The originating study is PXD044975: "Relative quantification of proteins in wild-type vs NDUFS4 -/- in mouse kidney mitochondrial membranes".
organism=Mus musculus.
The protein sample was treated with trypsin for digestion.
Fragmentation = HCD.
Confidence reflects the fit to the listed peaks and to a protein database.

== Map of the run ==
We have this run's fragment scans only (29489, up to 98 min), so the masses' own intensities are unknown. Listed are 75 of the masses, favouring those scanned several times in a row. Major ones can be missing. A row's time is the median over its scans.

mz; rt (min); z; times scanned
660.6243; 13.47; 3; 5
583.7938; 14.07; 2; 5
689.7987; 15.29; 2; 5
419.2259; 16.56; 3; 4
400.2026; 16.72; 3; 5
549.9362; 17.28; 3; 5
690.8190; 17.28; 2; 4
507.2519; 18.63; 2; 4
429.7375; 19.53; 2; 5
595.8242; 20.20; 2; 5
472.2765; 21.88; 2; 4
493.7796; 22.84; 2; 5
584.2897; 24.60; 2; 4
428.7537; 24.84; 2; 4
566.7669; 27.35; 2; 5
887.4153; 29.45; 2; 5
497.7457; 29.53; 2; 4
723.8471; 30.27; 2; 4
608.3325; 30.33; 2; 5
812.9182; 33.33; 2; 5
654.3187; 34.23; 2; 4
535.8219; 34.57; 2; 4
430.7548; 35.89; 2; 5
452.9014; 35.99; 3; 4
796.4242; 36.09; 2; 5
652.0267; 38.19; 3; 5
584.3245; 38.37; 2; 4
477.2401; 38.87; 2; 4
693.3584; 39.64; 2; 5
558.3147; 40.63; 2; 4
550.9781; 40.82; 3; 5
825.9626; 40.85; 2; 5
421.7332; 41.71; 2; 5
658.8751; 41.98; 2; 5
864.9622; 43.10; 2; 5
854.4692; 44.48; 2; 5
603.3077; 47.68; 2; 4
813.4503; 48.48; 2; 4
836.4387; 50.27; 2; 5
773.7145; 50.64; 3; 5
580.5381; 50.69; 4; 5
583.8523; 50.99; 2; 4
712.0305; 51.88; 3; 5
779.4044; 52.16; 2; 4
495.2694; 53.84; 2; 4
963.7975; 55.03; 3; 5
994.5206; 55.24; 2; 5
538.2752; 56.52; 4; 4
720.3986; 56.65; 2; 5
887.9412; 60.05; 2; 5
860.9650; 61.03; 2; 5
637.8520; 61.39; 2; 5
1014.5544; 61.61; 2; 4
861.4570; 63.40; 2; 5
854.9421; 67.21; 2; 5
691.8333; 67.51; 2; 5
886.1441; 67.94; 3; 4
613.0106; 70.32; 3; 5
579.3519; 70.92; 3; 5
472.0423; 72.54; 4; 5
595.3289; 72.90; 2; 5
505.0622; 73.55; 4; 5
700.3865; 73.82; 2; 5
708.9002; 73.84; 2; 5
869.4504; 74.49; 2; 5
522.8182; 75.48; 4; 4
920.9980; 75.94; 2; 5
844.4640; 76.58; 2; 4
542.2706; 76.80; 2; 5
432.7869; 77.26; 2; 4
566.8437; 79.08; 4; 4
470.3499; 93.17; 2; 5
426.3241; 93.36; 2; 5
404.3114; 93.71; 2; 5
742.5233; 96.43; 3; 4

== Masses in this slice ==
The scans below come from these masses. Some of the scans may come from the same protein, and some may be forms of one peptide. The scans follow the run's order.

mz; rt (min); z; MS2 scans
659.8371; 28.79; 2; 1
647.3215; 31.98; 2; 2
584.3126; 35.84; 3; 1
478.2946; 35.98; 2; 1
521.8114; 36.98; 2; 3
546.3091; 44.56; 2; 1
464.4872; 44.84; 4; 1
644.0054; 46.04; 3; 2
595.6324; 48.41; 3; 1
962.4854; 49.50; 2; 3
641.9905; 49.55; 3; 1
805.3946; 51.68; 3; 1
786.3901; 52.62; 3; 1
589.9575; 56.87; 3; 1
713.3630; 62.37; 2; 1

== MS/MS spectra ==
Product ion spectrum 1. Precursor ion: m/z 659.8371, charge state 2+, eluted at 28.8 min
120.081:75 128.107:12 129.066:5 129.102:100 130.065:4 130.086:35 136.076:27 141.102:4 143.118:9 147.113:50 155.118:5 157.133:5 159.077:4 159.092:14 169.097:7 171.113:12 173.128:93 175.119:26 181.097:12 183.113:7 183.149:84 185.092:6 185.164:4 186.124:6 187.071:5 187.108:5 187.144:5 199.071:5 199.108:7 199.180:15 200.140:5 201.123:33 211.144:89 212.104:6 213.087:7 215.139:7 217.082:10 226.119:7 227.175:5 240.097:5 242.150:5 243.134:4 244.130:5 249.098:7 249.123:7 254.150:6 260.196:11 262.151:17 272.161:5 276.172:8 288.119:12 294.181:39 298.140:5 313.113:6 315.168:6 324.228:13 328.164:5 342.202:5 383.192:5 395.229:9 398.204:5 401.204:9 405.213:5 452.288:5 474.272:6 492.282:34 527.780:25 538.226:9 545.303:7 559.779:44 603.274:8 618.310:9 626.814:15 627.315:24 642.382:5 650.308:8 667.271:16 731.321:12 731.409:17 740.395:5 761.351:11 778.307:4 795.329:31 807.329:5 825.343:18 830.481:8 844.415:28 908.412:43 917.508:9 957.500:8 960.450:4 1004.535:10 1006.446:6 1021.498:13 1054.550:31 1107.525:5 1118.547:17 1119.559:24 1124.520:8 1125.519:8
Best match: TVPLIQEM[Oxidation]ESR
Match probability: 99%
From: Protein NipSnap homolog 2 (Nipsnap2, O55126)
Interpreted peaks: 173.13 is a2 | 175.12 is y1 | 183.11 is b2-H2O | 201.12 is b2 | 262.15 is y2 | 324.23 is internal-PLI | 452.29 is internal-PLIQ | 527.78 is y9-CH4SO(2+) | 538.23 is y4 | 559.78 is y9(2+) | 603.27 is y5-CH4SO | 667.27 is y5 | 778.31 is y6-NH3 | 795.33 is y6 | 844.42 is y7-CH4SO | 908.41 is y7 | 957.50 is y8-CH4SO | 1021.50 is y8 | 1054.55 is y9-CH4SO | 1118.55 is y9

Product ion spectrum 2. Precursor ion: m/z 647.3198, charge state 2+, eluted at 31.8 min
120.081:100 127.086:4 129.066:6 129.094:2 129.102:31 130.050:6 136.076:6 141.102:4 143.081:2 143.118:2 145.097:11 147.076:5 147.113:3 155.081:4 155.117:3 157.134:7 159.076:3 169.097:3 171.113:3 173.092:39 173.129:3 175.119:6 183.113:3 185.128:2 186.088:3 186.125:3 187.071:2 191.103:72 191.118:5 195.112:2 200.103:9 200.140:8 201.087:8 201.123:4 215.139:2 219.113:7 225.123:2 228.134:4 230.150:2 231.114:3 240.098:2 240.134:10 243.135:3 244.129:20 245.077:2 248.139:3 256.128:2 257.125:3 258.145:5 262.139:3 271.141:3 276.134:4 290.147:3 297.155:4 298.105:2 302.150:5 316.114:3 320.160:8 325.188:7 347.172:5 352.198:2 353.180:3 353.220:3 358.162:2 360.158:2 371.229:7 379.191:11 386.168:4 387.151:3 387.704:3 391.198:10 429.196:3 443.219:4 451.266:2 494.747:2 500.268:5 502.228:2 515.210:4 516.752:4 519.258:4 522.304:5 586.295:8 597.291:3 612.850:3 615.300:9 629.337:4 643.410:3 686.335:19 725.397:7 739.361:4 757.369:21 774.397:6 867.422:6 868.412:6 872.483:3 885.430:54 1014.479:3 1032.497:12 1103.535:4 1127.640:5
Best match: KEIEDAAQFATA
Match probability: 99%
From: Pyruvate dehydrogenase E1 component subunit alpha, somatic form, mitochondrial (Pdha1, P35486)
Interpreted peaks: 120.08 is immonium F | 143.08 is internal-AA | 159.08 is internal-DA-CO | 173.09 is y2-H2O | 187.07 is internal-DA | 191.10 is y2 | 191.12 is internal-FA-CO | 200.10 is internal-AQ | 215.14 is internal-EI-CO | 219.11 is internal-FA | 225.12 is internal-EI-H2O | 230.15 is a2 | 240.13 is b2-H2O | 243.14 is internal-EI | 244.13 is y3-H2O | 245.08 is internal-ED | 248.14 is internal-QF-CO | 258.15 is b2 | 262.14 is y3 | 271.14 is internal-AAQ | 276.13 is internal-QF | 298.11 is internal-EDA-H2O | 302.15 is internal-FAT-H2O | 316.11 is internal-EDA | 320.16 is internal-FAT | 347.17 is internal-AQF | 353.22 is b3-H2O | 358.16 is internal-IED | 371.23 is b3 | 379.19 is b7(2+) | 386.17 is internal-DAAQ | 387.15 is internal-EDAA | 391.20 is y4-H2O | 429.20 is internal-IEDA | 443.22 is b8(2+) | 500.27 is b4 | 516.75 is b9(2+) | 519.26 is y5-H2O | 597.29 is b5-H2O | 615.30 is b5 | 686.34 is b6 | 739.36 is b7-H2O | 757.37 is b7 | 867.42 is b8-H2O | 868.41 is b8-NH3 | 885.43 is b8 | 1014.48 is b9-H2O | 1032.50 is b9 | 1103.54 is b10

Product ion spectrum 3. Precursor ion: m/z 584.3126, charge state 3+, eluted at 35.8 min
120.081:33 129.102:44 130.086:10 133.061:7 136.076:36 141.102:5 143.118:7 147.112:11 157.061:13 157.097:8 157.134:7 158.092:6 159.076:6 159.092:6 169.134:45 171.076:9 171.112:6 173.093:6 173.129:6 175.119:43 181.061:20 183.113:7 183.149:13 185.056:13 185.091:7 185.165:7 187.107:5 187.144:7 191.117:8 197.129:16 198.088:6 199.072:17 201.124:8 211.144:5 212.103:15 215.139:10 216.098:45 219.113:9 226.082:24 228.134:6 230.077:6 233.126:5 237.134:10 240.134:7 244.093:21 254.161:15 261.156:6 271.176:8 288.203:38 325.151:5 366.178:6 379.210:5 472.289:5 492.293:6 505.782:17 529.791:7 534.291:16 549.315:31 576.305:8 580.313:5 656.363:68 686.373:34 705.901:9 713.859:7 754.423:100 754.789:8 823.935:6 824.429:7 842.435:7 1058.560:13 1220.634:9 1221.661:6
Best match: NEPVPRPGPNIYELR
Match probability: 99%
From: Protein NipSnap homolog 2 (Nipsnap2, O55126)
Interpreted peaks: 136.08 is immonium Y | 158.09 is y1-NH3 | 169.13 is internal-PV-CO | 175.12 is y1 | 197.13 is internal-PV | 212.10 is internal-PN | 216.10 is a2 | 226.08 is b2-H2O | 228.13 is internal-NI | 244.09 is b2 | 254.16 is internal-PR | 271.18 is y2-NH3 | 288.20 is y2 | 366.18 is internal-PGPN | 529.79 is y9(2+) | 580.31 is y4 | 656.36 is y11(2+) | 705.90 is y12(2+) | 754.42 is y13(2+) | 1058.56 is y9

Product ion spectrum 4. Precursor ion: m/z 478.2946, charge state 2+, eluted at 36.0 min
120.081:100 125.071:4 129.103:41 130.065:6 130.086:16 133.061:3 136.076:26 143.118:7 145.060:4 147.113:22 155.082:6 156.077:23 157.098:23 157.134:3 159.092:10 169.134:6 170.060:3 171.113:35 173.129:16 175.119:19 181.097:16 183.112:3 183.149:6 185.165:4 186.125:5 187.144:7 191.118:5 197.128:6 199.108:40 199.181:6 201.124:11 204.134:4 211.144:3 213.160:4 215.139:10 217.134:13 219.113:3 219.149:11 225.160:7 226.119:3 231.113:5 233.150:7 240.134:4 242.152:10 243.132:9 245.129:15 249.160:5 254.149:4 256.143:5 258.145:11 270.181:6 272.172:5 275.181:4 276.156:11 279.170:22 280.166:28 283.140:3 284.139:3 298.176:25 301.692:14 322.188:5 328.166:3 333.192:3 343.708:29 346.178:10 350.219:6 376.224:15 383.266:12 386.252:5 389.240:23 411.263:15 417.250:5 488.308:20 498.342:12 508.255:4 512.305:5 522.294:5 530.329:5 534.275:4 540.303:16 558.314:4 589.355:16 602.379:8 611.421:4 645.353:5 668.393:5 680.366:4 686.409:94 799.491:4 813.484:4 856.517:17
Best match: VGLPTVLEK
Match probability: 99%
From: Peroxisomal bifunctional enzyme (Ehhadh, Q9DBM2)
Interpreted peaks: 129.10 is a2 | 130.09 is y1-NH3 | 147.11 is y1 | 157.10 is b2 | 258.15 is y2-H2O | 270.18 is b3 | 276.16 is y2 | 280.17 is internal-PTV-H2O | 298.18 is internal-PTV | 343.71 is y6(2+) | 389.24 is y3 | 411.26 is internal-LPTV | 488.31 is y4 | 540.30 is internal-PTVLE | 589.36 is y5 | 668.39 is y6-H2O | 686.41 is y6 | 799.49 is y7 | 856.52 is y8

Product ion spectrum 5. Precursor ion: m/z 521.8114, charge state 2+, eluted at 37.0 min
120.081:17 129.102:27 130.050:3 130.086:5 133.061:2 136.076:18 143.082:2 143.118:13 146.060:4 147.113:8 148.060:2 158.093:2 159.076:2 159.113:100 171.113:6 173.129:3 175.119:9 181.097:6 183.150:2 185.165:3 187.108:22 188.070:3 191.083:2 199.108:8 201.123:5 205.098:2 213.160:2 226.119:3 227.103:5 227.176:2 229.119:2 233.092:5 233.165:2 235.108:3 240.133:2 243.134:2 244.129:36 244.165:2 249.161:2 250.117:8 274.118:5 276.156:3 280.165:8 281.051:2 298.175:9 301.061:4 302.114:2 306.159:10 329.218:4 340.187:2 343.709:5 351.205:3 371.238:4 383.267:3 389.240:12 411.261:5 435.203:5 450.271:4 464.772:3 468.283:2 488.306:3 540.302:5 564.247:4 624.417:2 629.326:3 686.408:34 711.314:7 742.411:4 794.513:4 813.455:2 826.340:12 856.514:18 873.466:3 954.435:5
Compared with scan 4, this peptide measures about 87.03 Da heavier. The peaks in common include that scan's y1, y2, y3, y4, y6, y6(2+) and y8. Moved by the same mass: that scan's b2 to 244.13 (b3 here).
Best match: SVGLPTVLEK
Match probability: 99%
From: Peroxisomal bifunctional enzyme (Ehhadh, Q9DBM2)
Interpreted peaks: 129.10 is y1-H2O | 130.09 is y1-NH3 | 143.12 is internal-GL-CO | 147.11 is y1 | 159.11 is a2 | 171.11 is internal-GL | 173.13 is internal-TV-CO | 181.10 is internal-PT-H2O | 185.17 is internal-VL-CO | 187.11 is b2 | 199.11 is internal-PT | 201.12 is internal-TV | 213.16 is internal-VL | 226.12 is b3-H2O | 243.13 is internal-LE | 244.13 is b3 | 276.16 is y2 | 280.17 is internal-PTV-H2O | 298.18 is internal-PTV | 343.71 is y6(2+) | 389.24 is y3 | 411.26 is internal-LPTV | 488.31 is y4 | 540.30 is internal-PTVLE | 686.41 is y6 | 856.51 is y8

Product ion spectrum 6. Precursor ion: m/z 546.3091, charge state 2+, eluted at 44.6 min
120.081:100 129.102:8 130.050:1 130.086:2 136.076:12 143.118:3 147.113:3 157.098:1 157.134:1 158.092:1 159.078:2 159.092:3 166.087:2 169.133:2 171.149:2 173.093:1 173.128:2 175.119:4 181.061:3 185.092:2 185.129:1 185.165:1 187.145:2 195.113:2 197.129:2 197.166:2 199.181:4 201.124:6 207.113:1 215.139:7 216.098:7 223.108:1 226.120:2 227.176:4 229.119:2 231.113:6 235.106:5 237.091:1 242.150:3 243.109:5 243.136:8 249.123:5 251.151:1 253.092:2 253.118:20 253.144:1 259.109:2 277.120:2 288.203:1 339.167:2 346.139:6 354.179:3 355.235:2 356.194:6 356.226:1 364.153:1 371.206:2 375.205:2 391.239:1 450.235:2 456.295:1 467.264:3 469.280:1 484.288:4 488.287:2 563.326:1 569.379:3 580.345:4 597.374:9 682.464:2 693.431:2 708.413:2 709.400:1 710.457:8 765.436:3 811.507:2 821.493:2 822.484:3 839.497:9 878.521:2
Best match: KNQLLLEFS
Match probability: 99%
From: Protein NipSnap homolog 2 (Nipsnap2, O55126)
Interpreted peaks: 120.08 is immonium F | 199.18 is internal-LL-CO | 215.14 is internal-LE-CO | 226.12 is b2-NH3 | 227.18 is internal-LL | 235.11 is y2-H2O | 242.15 is internal-QL | 243.11 is internal-NQ | 243.14 is internal-LE | 249.12 is internal-EF-CO | 253.12 is y2 | 259.11 is internal-EF-H2O | 277.12 is internal-EF | 354.18 is b3-NH3 | 355.24 is internal-QLL | 356.19 is internal-NQL | 364.15 is y3-H2O | 371.21 is b3 | 456.30 is a4 | 467.26 is b4-NH3 | 469.28 is internal-NQLL | 484.29 is b4 | 569.38 is a5 | 580.35 is b5-NH3 | 597.37 is b5 | 682.46 is a6 | 693.43 is b6-NH3 | 710.46 is b6 | 811.51 is a7 | 821.49 is b7-H2O | 839.50 is b7

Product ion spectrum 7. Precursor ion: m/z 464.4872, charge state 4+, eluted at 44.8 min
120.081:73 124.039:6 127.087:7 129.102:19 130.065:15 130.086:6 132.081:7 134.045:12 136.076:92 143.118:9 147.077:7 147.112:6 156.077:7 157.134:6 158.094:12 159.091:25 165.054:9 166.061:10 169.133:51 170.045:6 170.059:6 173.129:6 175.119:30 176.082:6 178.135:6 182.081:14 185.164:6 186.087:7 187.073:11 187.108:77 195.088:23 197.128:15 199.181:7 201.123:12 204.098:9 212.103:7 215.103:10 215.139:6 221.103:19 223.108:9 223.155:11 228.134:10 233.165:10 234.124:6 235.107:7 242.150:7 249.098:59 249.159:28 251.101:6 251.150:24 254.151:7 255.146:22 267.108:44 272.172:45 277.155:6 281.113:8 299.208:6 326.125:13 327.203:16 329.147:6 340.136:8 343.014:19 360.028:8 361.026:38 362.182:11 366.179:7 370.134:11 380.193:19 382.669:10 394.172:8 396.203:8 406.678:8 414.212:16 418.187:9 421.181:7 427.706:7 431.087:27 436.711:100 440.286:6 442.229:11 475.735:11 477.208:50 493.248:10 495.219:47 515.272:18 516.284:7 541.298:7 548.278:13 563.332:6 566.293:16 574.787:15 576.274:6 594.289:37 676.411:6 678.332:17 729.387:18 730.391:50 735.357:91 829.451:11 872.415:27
Best match: EHIDVIYLHGYGWPR
Match probability: 99%
From: Peroxisomal bifunctional enzyme (Ehhadh, Q9DBM2)
Interpreted peaks: 136.08 is immonium Y | 158.09 is y1-NH3 | 159.09 is immonium W | 175.12 is y1 | 187.11 is internal-DV-CO | 195.09 is internal-HG | 215.10 is internal-DV | 223.16 is internal-HI-CO | 249.10 is b2-H2O | 249.16 is internal-IY-CO | 251.15 is internal-HI | 255.15 is y2-NH3 | 267.11 is b2 | 272.17 is y2 | 277.16 is internal-IY | 362.18 is b3-H2O | 366.18 is internal-HID | 380.19 is b3 | 414.21 is internal-YLH | 436.71 is y7(2+) | 477.21 is b4-H2O | 493.25 is y8(2+) | 495.22 is b4 | 515.27 is y4 | 566.29 is a5 | 574.79 is y9(2+) | 576.27 is b5-H2O | 594.29 is b5 | 678.33 is y5 | 735.36 is y6 | 872.42 is y7

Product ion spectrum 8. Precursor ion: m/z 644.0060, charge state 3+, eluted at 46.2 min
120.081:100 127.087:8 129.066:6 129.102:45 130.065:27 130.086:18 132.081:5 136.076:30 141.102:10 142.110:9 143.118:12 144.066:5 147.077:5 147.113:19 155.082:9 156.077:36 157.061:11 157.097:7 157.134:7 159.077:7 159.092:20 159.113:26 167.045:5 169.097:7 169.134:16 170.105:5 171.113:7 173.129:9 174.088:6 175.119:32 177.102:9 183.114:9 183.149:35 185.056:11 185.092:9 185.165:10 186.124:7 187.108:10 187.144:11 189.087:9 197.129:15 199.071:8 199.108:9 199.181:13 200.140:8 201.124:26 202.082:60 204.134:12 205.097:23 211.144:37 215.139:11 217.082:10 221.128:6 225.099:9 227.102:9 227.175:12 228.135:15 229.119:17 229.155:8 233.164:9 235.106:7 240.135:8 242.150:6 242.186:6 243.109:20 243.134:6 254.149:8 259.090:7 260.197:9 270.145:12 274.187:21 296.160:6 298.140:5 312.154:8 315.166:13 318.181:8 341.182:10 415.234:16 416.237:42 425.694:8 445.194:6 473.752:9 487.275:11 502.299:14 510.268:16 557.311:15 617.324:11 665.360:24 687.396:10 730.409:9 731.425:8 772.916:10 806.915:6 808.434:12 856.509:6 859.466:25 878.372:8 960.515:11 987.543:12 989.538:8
Best match: SNLASVEELKEIDVEVR
Match probability: 90%
From: Pyruvate dehydrogenase E1 component subunit alpha, somatic form, mitochondrial (Pdha1, P35486)
Interpreted peaks: 174.09 is a2 | 175.12 is y1 | 185.06 is b2-NH3 | 202.08 is b2 | 274.19 is y2 | 298.14 is b3-NH3 | 315.17 is b3 | 502.30 is y4 | 617.32 is y5 | 730.41 is y6 | 772.92 is y13(2+) | 808.43 is y14(2+) | 987.54 is y8

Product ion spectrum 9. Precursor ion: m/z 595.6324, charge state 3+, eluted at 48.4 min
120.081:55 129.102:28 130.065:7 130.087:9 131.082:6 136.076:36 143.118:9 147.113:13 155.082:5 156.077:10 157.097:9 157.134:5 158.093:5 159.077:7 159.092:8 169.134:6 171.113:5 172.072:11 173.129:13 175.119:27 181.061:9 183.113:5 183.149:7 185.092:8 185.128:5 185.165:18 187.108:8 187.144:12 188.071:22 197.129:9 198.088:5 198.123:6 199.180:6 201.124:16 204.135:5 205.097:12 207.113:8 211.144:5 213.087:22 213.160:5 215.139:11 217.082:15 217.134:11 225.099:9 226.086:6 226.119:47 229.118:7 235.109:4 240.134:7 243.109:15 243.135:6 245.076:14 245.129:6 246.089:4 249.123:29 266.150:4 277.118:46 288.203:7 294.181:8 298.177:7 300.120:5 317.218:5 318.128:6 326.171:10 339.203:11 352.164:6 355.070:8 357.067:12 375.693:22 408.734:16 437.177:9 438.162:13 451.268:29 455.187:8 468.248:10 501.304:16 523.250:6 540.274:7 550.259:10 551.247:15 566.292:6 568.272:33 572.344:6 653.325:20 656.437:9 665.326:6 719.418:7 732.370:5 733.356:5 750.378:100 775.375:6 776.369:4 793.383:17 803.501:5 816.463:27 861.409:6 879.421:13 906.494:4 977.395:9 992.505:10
Best match: QNPDIPQLEPSDYLR
Match probability: 99%
From: Peroxisomal bifunctional enzyme (Ehhadh, Q9DBM2)
Interpreted peaks: 136.08 is immonium Y | 158.09 is y1-NH3 | 175.12 is y1 | 225.10 is b2-H2O | 243.11 is b2 | 288.20 is y2 | 300.12 is internal-PSD | 326.17 is internal-PDI | 339.20 is internal-IPQ | 375.69 is y6(2+) | 437.18 is b4-H2O | 438.16 is b4-NH3 | 451.27 is y3 | 455.19 is b4 | 468.25 is internal-PQLE | 540.27 is a5 | 550.26 is b5-H2O | 551.25 is b5-NH3 | 566.29 is y4 | 568.27 is b5 | 653.33 is y5 | 665.33 is b6 | 732.37 is y6-H2O | 733.36 is y6-NH3 | 750.38 is y6 | 775.38 is b7-H2O | 793.38 is b7 | 861.41 is y7-H2O | 879.42 is y7 | 992.51 is y8

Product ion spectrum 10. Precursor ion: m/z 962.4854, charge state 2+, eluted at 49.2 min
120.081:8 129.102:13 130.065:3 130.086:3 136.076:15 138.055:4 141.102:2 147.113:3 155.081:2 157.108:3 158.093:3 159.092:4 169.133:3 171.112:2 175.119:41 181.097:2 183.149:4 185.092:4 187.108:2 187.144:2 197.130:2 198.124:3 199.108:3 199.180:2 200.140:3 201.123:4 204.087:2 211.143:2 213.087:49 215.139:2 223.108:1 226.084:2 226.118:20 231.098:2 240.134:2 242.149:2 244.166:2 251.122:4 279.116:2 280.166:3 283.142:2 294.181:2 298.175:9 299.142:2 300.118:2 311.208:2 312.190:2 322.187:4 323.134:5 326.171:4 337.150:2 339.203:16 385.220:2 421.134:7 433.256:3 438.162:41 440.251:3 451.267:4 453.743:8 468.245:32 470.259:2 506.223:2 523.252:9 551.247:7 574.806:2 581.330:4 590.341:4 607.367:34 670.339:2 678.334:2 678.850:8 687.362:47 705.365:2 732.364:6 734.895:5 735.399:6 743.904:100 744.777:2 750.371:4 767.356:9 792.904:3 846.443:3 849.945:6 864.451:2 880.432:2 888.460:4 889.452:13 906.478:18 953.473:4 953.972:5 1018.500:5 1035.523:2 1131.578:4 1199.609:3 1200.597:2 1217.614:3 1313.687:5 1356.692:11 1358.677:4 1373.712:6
Best match: [Gln->pyro-Glu]-QNPDIPQLEPSDYLRR
Match probability: 99%
From: Peroxisomal bifunctional enzyme (Ehhadh, Q9DBM2)
Interpreted peaks: 136.08 is immonium Y | 157.11 is y1-H2O | 158.09 is y1-NH3 | 175.12 is y1 | 183.15 is internal-IP-CO | 185.09 is internal-PS | 198.12 is internal-PQ-CO | 211.14 is internal-IP | 213.09 is internal-PD | 226.08 is b2 | 226.12 is internal-PQ | 242.15 is internal-QL | 300.12 is internal-PSD | 323.13 is b3 | 326.17 is internal-PDI | 339.20 is internal-IPQ | 421.13 is b4-NH3 | 433.26 is internal-YLR | 438.16 is b4 | 468.25 is internal-PQLE | 523.25 is a5 | 551.25 is b5 | 574.81 is y9(2+) | 590.34 is y4-NH3 | 607.37 is y4 | 678.85 is y11-NH3(2+) | 687.36 is y11(2+) | 705.37 is y5-NH3 | 732.36 is internal-PSDYLR | 734.90 is y12-H2O(2+) | 735.40 is y12-H2O(2+) M+1 | 743.90 is y12(2+) | 792.90 is y13-NH3(2+) | 849.95 is y14(2+) | 888.46 is y7-H2O | 906.48 is y7 | 953.47 is parent-H2O(2+) | 953.97 is parent-NH3(2+) | 1035.52 is y8 | 1131.58 is y9-NH3 | 1356.69 is y11-NH3 | 1373.71 is y11

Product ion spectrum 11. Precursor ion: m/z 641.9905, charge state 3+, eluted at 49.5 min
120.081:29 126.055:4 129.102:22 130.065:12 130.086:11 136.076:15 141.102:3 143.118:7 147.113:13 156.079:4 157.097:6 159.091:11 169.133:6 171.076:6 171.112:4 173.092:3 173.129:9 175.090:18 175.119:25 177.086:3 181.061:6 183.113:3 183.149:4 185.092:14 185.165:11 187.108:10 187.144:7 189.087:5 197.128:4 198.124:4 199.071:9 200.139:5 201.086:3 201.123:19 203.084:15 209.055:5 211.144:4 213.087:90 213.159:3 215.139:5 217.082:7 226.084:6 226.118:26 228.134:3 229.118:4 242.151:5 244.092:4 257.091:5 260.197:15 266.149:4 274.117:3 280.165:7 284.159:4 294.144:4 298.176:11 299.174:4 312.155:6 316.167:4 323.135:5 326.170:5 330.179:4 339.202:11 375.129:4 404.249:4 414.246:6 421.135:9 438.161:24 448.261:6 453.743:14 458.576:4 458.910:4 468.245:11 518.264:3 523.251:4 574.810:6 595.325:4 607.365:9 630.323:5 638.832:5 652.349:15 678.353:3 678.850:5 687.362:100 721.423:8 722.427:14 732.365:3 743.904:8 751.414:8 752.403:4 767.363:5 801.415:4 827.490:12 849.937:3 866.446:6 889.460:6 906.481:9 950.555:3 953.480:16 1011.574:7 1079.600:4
Same neutral mass as scan 10, in a different charge state and at about the same time. Recurring here: that scan's b4, y1, y4, y7, y9(2+), y11(2+), y12(2+) and y14(2+).
Best match: [Gln->pyro-Glu]-QNPDIPQLEPSDYLRR
Match probability: 99%
From: Peroxisomal bifunctional enzyme (Ehhadh, Q9DBM2)
Interpreted peaks: 136.08 is immonium Y | 175.12 is y1 | 209.06 is b2-NH3 | 226.08 is b2 | 323.14 is b3 | 326.17 is internal-PDI | 339.20 is internal-IPQ | 421.14 is b4-NH3 | 438.16 is b4 | 453.74 is y7(2+) | 468.25 is internal-PQLE | 518.26 is y8(2+) | 574.81 is y9(2+) | 607.37 is y4 | 630.32 is y10-NH3(2+) | 638.83 is y10(2+) | 678.35 is y11-H2O(2+) | 678.85 is y11-NH3(2+) | 687.36 is y11(2+) | 732.37 is internal-PSDYLR | 743.90 is y12(2+) | 801.42 is y13(2+) | 849.94 is y14(2+) | 889.46 is y7-NH3 | 906.48 is y7
Likely co-fragmented peptide: ESISDVGFGMLK, 2+, precursor 641.82. Ions: 147.11 is y1 | 217.08 is b2 | 260.20 is y2 | 448.26 is y4 | 595.33 is y5 | 652.35 is y6 | 751.41 is y7 | 866.45 is y8 | 953.48 is y9

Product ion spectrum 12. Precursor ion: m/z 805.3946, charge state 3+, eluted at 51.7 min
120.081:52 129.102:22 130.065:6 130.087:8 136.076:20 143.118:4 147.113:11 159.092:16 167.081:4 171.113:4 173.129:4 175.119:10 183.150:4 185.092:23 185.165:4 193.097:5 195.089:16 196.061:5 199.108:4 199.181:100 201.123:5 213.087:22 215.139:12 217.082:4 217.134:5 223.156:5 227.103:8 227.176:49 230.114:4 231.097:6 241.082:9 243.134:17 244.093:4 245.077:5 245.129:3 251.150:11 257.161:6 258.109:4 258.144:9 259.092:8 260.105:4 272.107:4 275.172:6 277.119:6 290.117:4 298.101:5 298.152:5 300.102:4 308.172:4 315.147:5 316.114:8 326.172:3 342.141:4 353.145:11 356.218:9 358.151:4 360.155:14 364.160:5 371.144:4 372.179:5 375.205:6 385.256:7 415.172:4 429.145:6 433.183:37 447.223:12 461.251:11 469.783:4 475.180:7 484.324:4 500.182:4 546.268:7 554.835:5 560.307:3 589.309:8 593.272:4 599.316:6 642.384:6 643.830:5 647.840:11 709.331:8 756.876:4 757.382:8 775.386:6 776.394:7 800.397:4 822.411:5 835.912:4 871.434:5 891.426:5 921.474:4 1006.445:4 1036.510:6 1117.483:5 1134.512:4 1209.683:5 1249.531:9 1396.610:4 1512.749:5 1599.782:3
Best match: ILEEGMAASPEHIDVIYLHGYG
Match probability: 99%
From: Peroxisomal bifunctional enzyme (Ehhadh, Q9DBM2)
Interpreted peaks: 136.08 is immonium Y | 199.18 is a2 | 227.18 is b2 | 230.11 is internal-AAS | 260.11 is internal-GMA | 308.17 is internal-LHG | 316.11 is internal-EEG | 356.22 is b3 | 358.15 is internal-HGY | 364.16 is internal-PEH | 372.18 is internal-LEE | 415.17 is y4-H2O | 433.18 is y4 | 461.25 is y8(2+) | 546.27 is y5 | 643.83 is y11(2+) | 709.33 is y6 | 756.88 is y13(2+) | 800.40 is y14(2+) | 822.41 is y7 | 835.91 is y15(2+) | 871.43 is y16(2+) | 1036.51 is y9 | 1512.75 is y13 | 1599.78 is y14

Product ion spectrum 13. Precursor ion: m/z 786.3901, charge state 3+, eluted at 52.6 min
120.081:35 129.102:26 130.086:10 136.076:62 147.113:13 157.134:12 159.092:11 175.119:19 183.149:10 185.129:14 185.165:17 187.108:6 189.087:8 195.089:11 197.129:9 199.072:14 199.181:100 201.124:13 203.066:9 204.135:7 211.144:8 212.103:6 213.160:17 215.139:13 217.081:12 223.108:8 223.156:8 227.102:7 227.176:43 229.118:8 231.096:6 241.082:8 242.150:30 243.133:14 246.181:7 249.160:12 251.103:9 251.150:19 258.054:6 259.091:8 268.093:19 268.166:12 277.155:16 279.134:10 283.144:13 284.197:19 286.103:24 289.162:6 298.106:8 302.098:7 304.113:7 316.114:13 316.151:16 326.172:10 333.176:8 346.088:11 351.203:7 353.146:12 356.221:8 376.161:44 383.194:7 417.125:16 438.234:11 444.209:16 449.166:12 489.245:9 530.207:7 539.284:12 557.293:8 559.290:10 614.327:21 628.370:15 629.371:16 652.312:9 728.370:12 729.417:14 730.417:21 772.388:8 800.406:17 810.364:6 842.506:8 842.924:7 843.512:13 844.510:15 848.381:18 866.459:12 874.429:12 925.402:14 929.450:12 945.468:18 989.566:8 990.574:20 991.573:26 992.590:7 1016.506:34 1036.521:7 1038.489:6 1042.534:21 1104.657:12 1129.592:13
Compared with scan 12, the neutral mass is about 57.01 Da lighter. The peaks in common include scan 12's b2 and b3. Shifted by that mass, divided by the ion's charge: scan 12's y4 to 376.16 (y3 here), y5 to 489.25 (y4 here), y6 to 652.31 (y5 here), y13(2+) to 728.37 (y12(2+) here), y16(2+) to 842.92 (y15(2+) here).
Best match: ILEEGMAASPEHIDVIYLHGY
Match probability: 90%
From: Peroxisomal bifunctional enzyme (Ehhadh, Q9DBM2)
Interpreted peaks: 136.08 is immonium Y | 199.18 is a2 | 227.18 is b2 | 298.11 is internal-EEG-H2O | 316.11 is internal-EEG | 356.22 is b3 | 376.16 is y3 | 383.19 is y6(2+) | 489.25 is y4 | 652.31 is y5 | 728.37 is y12(2+) | 842.92 is y15(2+)

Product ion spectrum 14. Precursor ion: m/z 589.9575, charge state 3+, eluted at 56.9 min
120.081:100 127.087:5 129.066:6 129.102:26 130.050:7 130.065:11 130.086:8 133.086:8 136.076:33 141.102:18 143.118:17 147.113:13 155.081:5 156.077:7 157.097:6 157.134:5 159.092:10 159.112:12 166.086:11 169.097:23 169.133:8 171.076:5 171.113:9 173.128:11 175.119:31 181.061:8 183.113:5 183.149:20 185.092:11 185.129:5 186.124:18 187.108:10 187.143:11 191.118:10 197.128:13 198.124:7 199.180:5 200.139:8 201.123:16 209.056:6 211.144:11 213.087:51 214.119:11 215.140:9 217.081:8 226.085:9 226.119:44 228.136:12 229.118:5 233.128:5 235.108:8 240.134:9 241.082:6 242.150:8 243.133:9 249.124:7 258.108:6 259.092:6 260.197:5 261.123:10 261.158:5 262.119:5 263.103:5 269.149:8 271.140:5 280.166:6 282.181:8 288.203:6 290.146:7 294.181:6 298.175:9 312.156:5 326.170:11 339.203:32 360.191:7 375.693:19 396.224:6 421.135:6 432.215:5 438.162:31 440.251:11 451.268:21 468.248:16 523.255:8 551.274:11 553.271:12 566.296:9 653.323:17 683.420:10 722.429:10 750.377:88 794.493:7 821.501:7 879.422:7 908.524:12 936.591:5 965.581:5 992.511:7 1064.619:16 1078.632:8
Against scan 9, the neutral mass is about 17.02 Da lighter. Recurring here: that scan's y2, y3, y4, y5, y6, y6(2+), y7 and y8. Moved by the same mass: that scan's b2 to 226.09, b4 to 438.16.
Best match: [Gln->pyro-Glu]-QNPDIPQLEPSDYLR
Match probability: 99%
From: Peroxisomal bifunctional enzyme (Ehhadh, Q9DBM2)
Interpreted peaks: 136.08 is immonium Y | 175.12 is y1 | 209.06 is b2-NH3 | 226.09 is b2 | 288.20 is y2 | 326.17 is internal-PDI | 339.20 is internal-IPQ | 375.69 is y6(2+) | 421.14 is b4-NH3 | 438.16 is b4 | 451.27 is y3 | 468.25 is internal-PQLE | 566.30 is y4 | 653.32 is y5 | 750.38 is y6 | 879.42 is y7 | 992.51 is y8

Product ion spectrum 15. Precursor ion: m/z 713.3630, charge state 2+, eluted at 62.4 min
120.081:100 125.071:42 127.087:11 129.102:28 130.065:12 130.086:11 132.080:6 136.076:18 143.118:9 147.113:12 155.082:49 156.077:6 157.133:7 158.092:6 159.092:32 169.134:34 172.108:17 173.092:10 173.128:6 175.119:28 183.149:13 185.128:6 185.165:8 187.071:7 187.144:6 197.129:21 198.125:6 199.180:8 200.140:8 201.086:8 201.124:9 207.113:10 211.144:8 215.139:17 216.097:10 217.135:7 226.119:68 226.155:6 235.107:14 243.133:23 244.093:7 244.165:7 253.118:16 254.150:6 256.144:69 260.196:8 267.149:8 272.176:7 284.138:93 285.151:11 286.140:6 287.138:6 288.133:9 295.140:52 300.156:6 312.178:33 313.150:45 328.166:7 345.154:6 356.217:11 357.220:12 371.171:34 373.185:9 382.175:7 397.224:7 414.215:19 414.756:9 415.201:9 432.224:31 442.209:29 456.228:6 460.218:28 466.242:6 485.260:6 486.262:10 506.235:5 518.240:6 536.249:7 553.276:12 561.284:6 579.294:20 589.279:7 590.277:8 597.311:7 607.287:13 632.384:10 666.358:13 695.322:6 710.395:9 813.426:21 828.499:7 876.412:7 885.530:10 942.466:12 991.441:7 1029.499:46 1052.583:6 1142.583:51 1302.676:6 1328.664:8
Best match: PWLSEFLSQYR
Match probability: 99%
From: Peroxisomal bifunctional enzyme (Ehhadh, Q9DBM2)
Interpreted peaks: 120.08 is immonium F | 136.08 is immonium Y | 158.09 is y1-NH3 | 159.09 is immonium W | 175.12 is y1 | 256.14 is a2 | 284.14 is b2 | 397.22 is b3 | 466.24 is y3 | 536.25 is y4-NH3 | 553.28 is y4 | 666.36 is y5 | 813.43 is y6 | 942.47 is y7 | 1029.50 is y8 | 1142.58 is y9 | 1328.66 is y10

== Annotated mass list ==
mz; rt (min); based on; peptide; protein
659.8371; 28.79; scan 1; TVPLIQEM[Oxidation]ESR; Nipsnap2
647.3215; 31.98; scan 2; KEIEDAAQFATA; Pdha1
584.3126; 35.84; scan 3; NEPVPRPGPNIYELR; Nipsnap2
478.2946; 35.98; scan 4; VGLPTVLEK; Ehhadh
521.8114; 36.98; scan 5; SVGLPTVLEK; Ehhadh
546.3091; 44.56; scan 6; KNQLLLEFS; Nipsnap2
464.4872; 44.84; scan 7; EHIDVIYLHGYGWPR; Ehhadh
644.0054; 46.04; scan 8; SNLASVEELKEIDVEVR; Pdha1
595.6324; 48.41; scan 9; QNPDIPQLEPSDYLR; Ehhadh
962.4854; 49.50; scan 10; [Gln->pyro-Glu]-QNPDIPQLEPSDYLRR; Ehhadh
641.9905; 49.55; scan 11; [Gln->pyro-Glu]-QNPDIPQLEPSDYLRR; Ehhadh
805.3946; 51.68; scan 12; ILEEGMAASPEHIDVIYLHGYG; Ehhadh
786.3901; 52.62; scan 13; ILEEGMAASPEHIDVIYLHGY; Ehhadh
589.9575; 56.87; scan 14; [Gln->pyro-Glu]-QNPDIPQLEPSDYLR; Ehhadh
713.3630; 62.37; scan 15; PWLSEFLSQYR; Ehhadh

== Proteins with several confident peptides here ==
- Scans 1, 3 and 6: 3 peptides of Protein NipSnap homolog 2 (Nipsnap2, O55126). These scans cover residues 160-168, 171-185 and 260-270 of its 281 residues.
- Scans 2 and 8: 2 peptides of Pyruvate dehydrogenase E1 component subunit alpha, somatic form, mitochondrial (Pdha1, P35486). These scans cover residues 327-355 of its 390 residues.
- Scans 4, 5, 7, 9, 10, 11, 12, 13, 14 and 15: 8 peptides of Peroxisomal bifunctional enzyme (Ehhadh, Q9DBM2). These scans cover residues 589-599, 629-653, 664-673 and 680-695 of its 718 residues.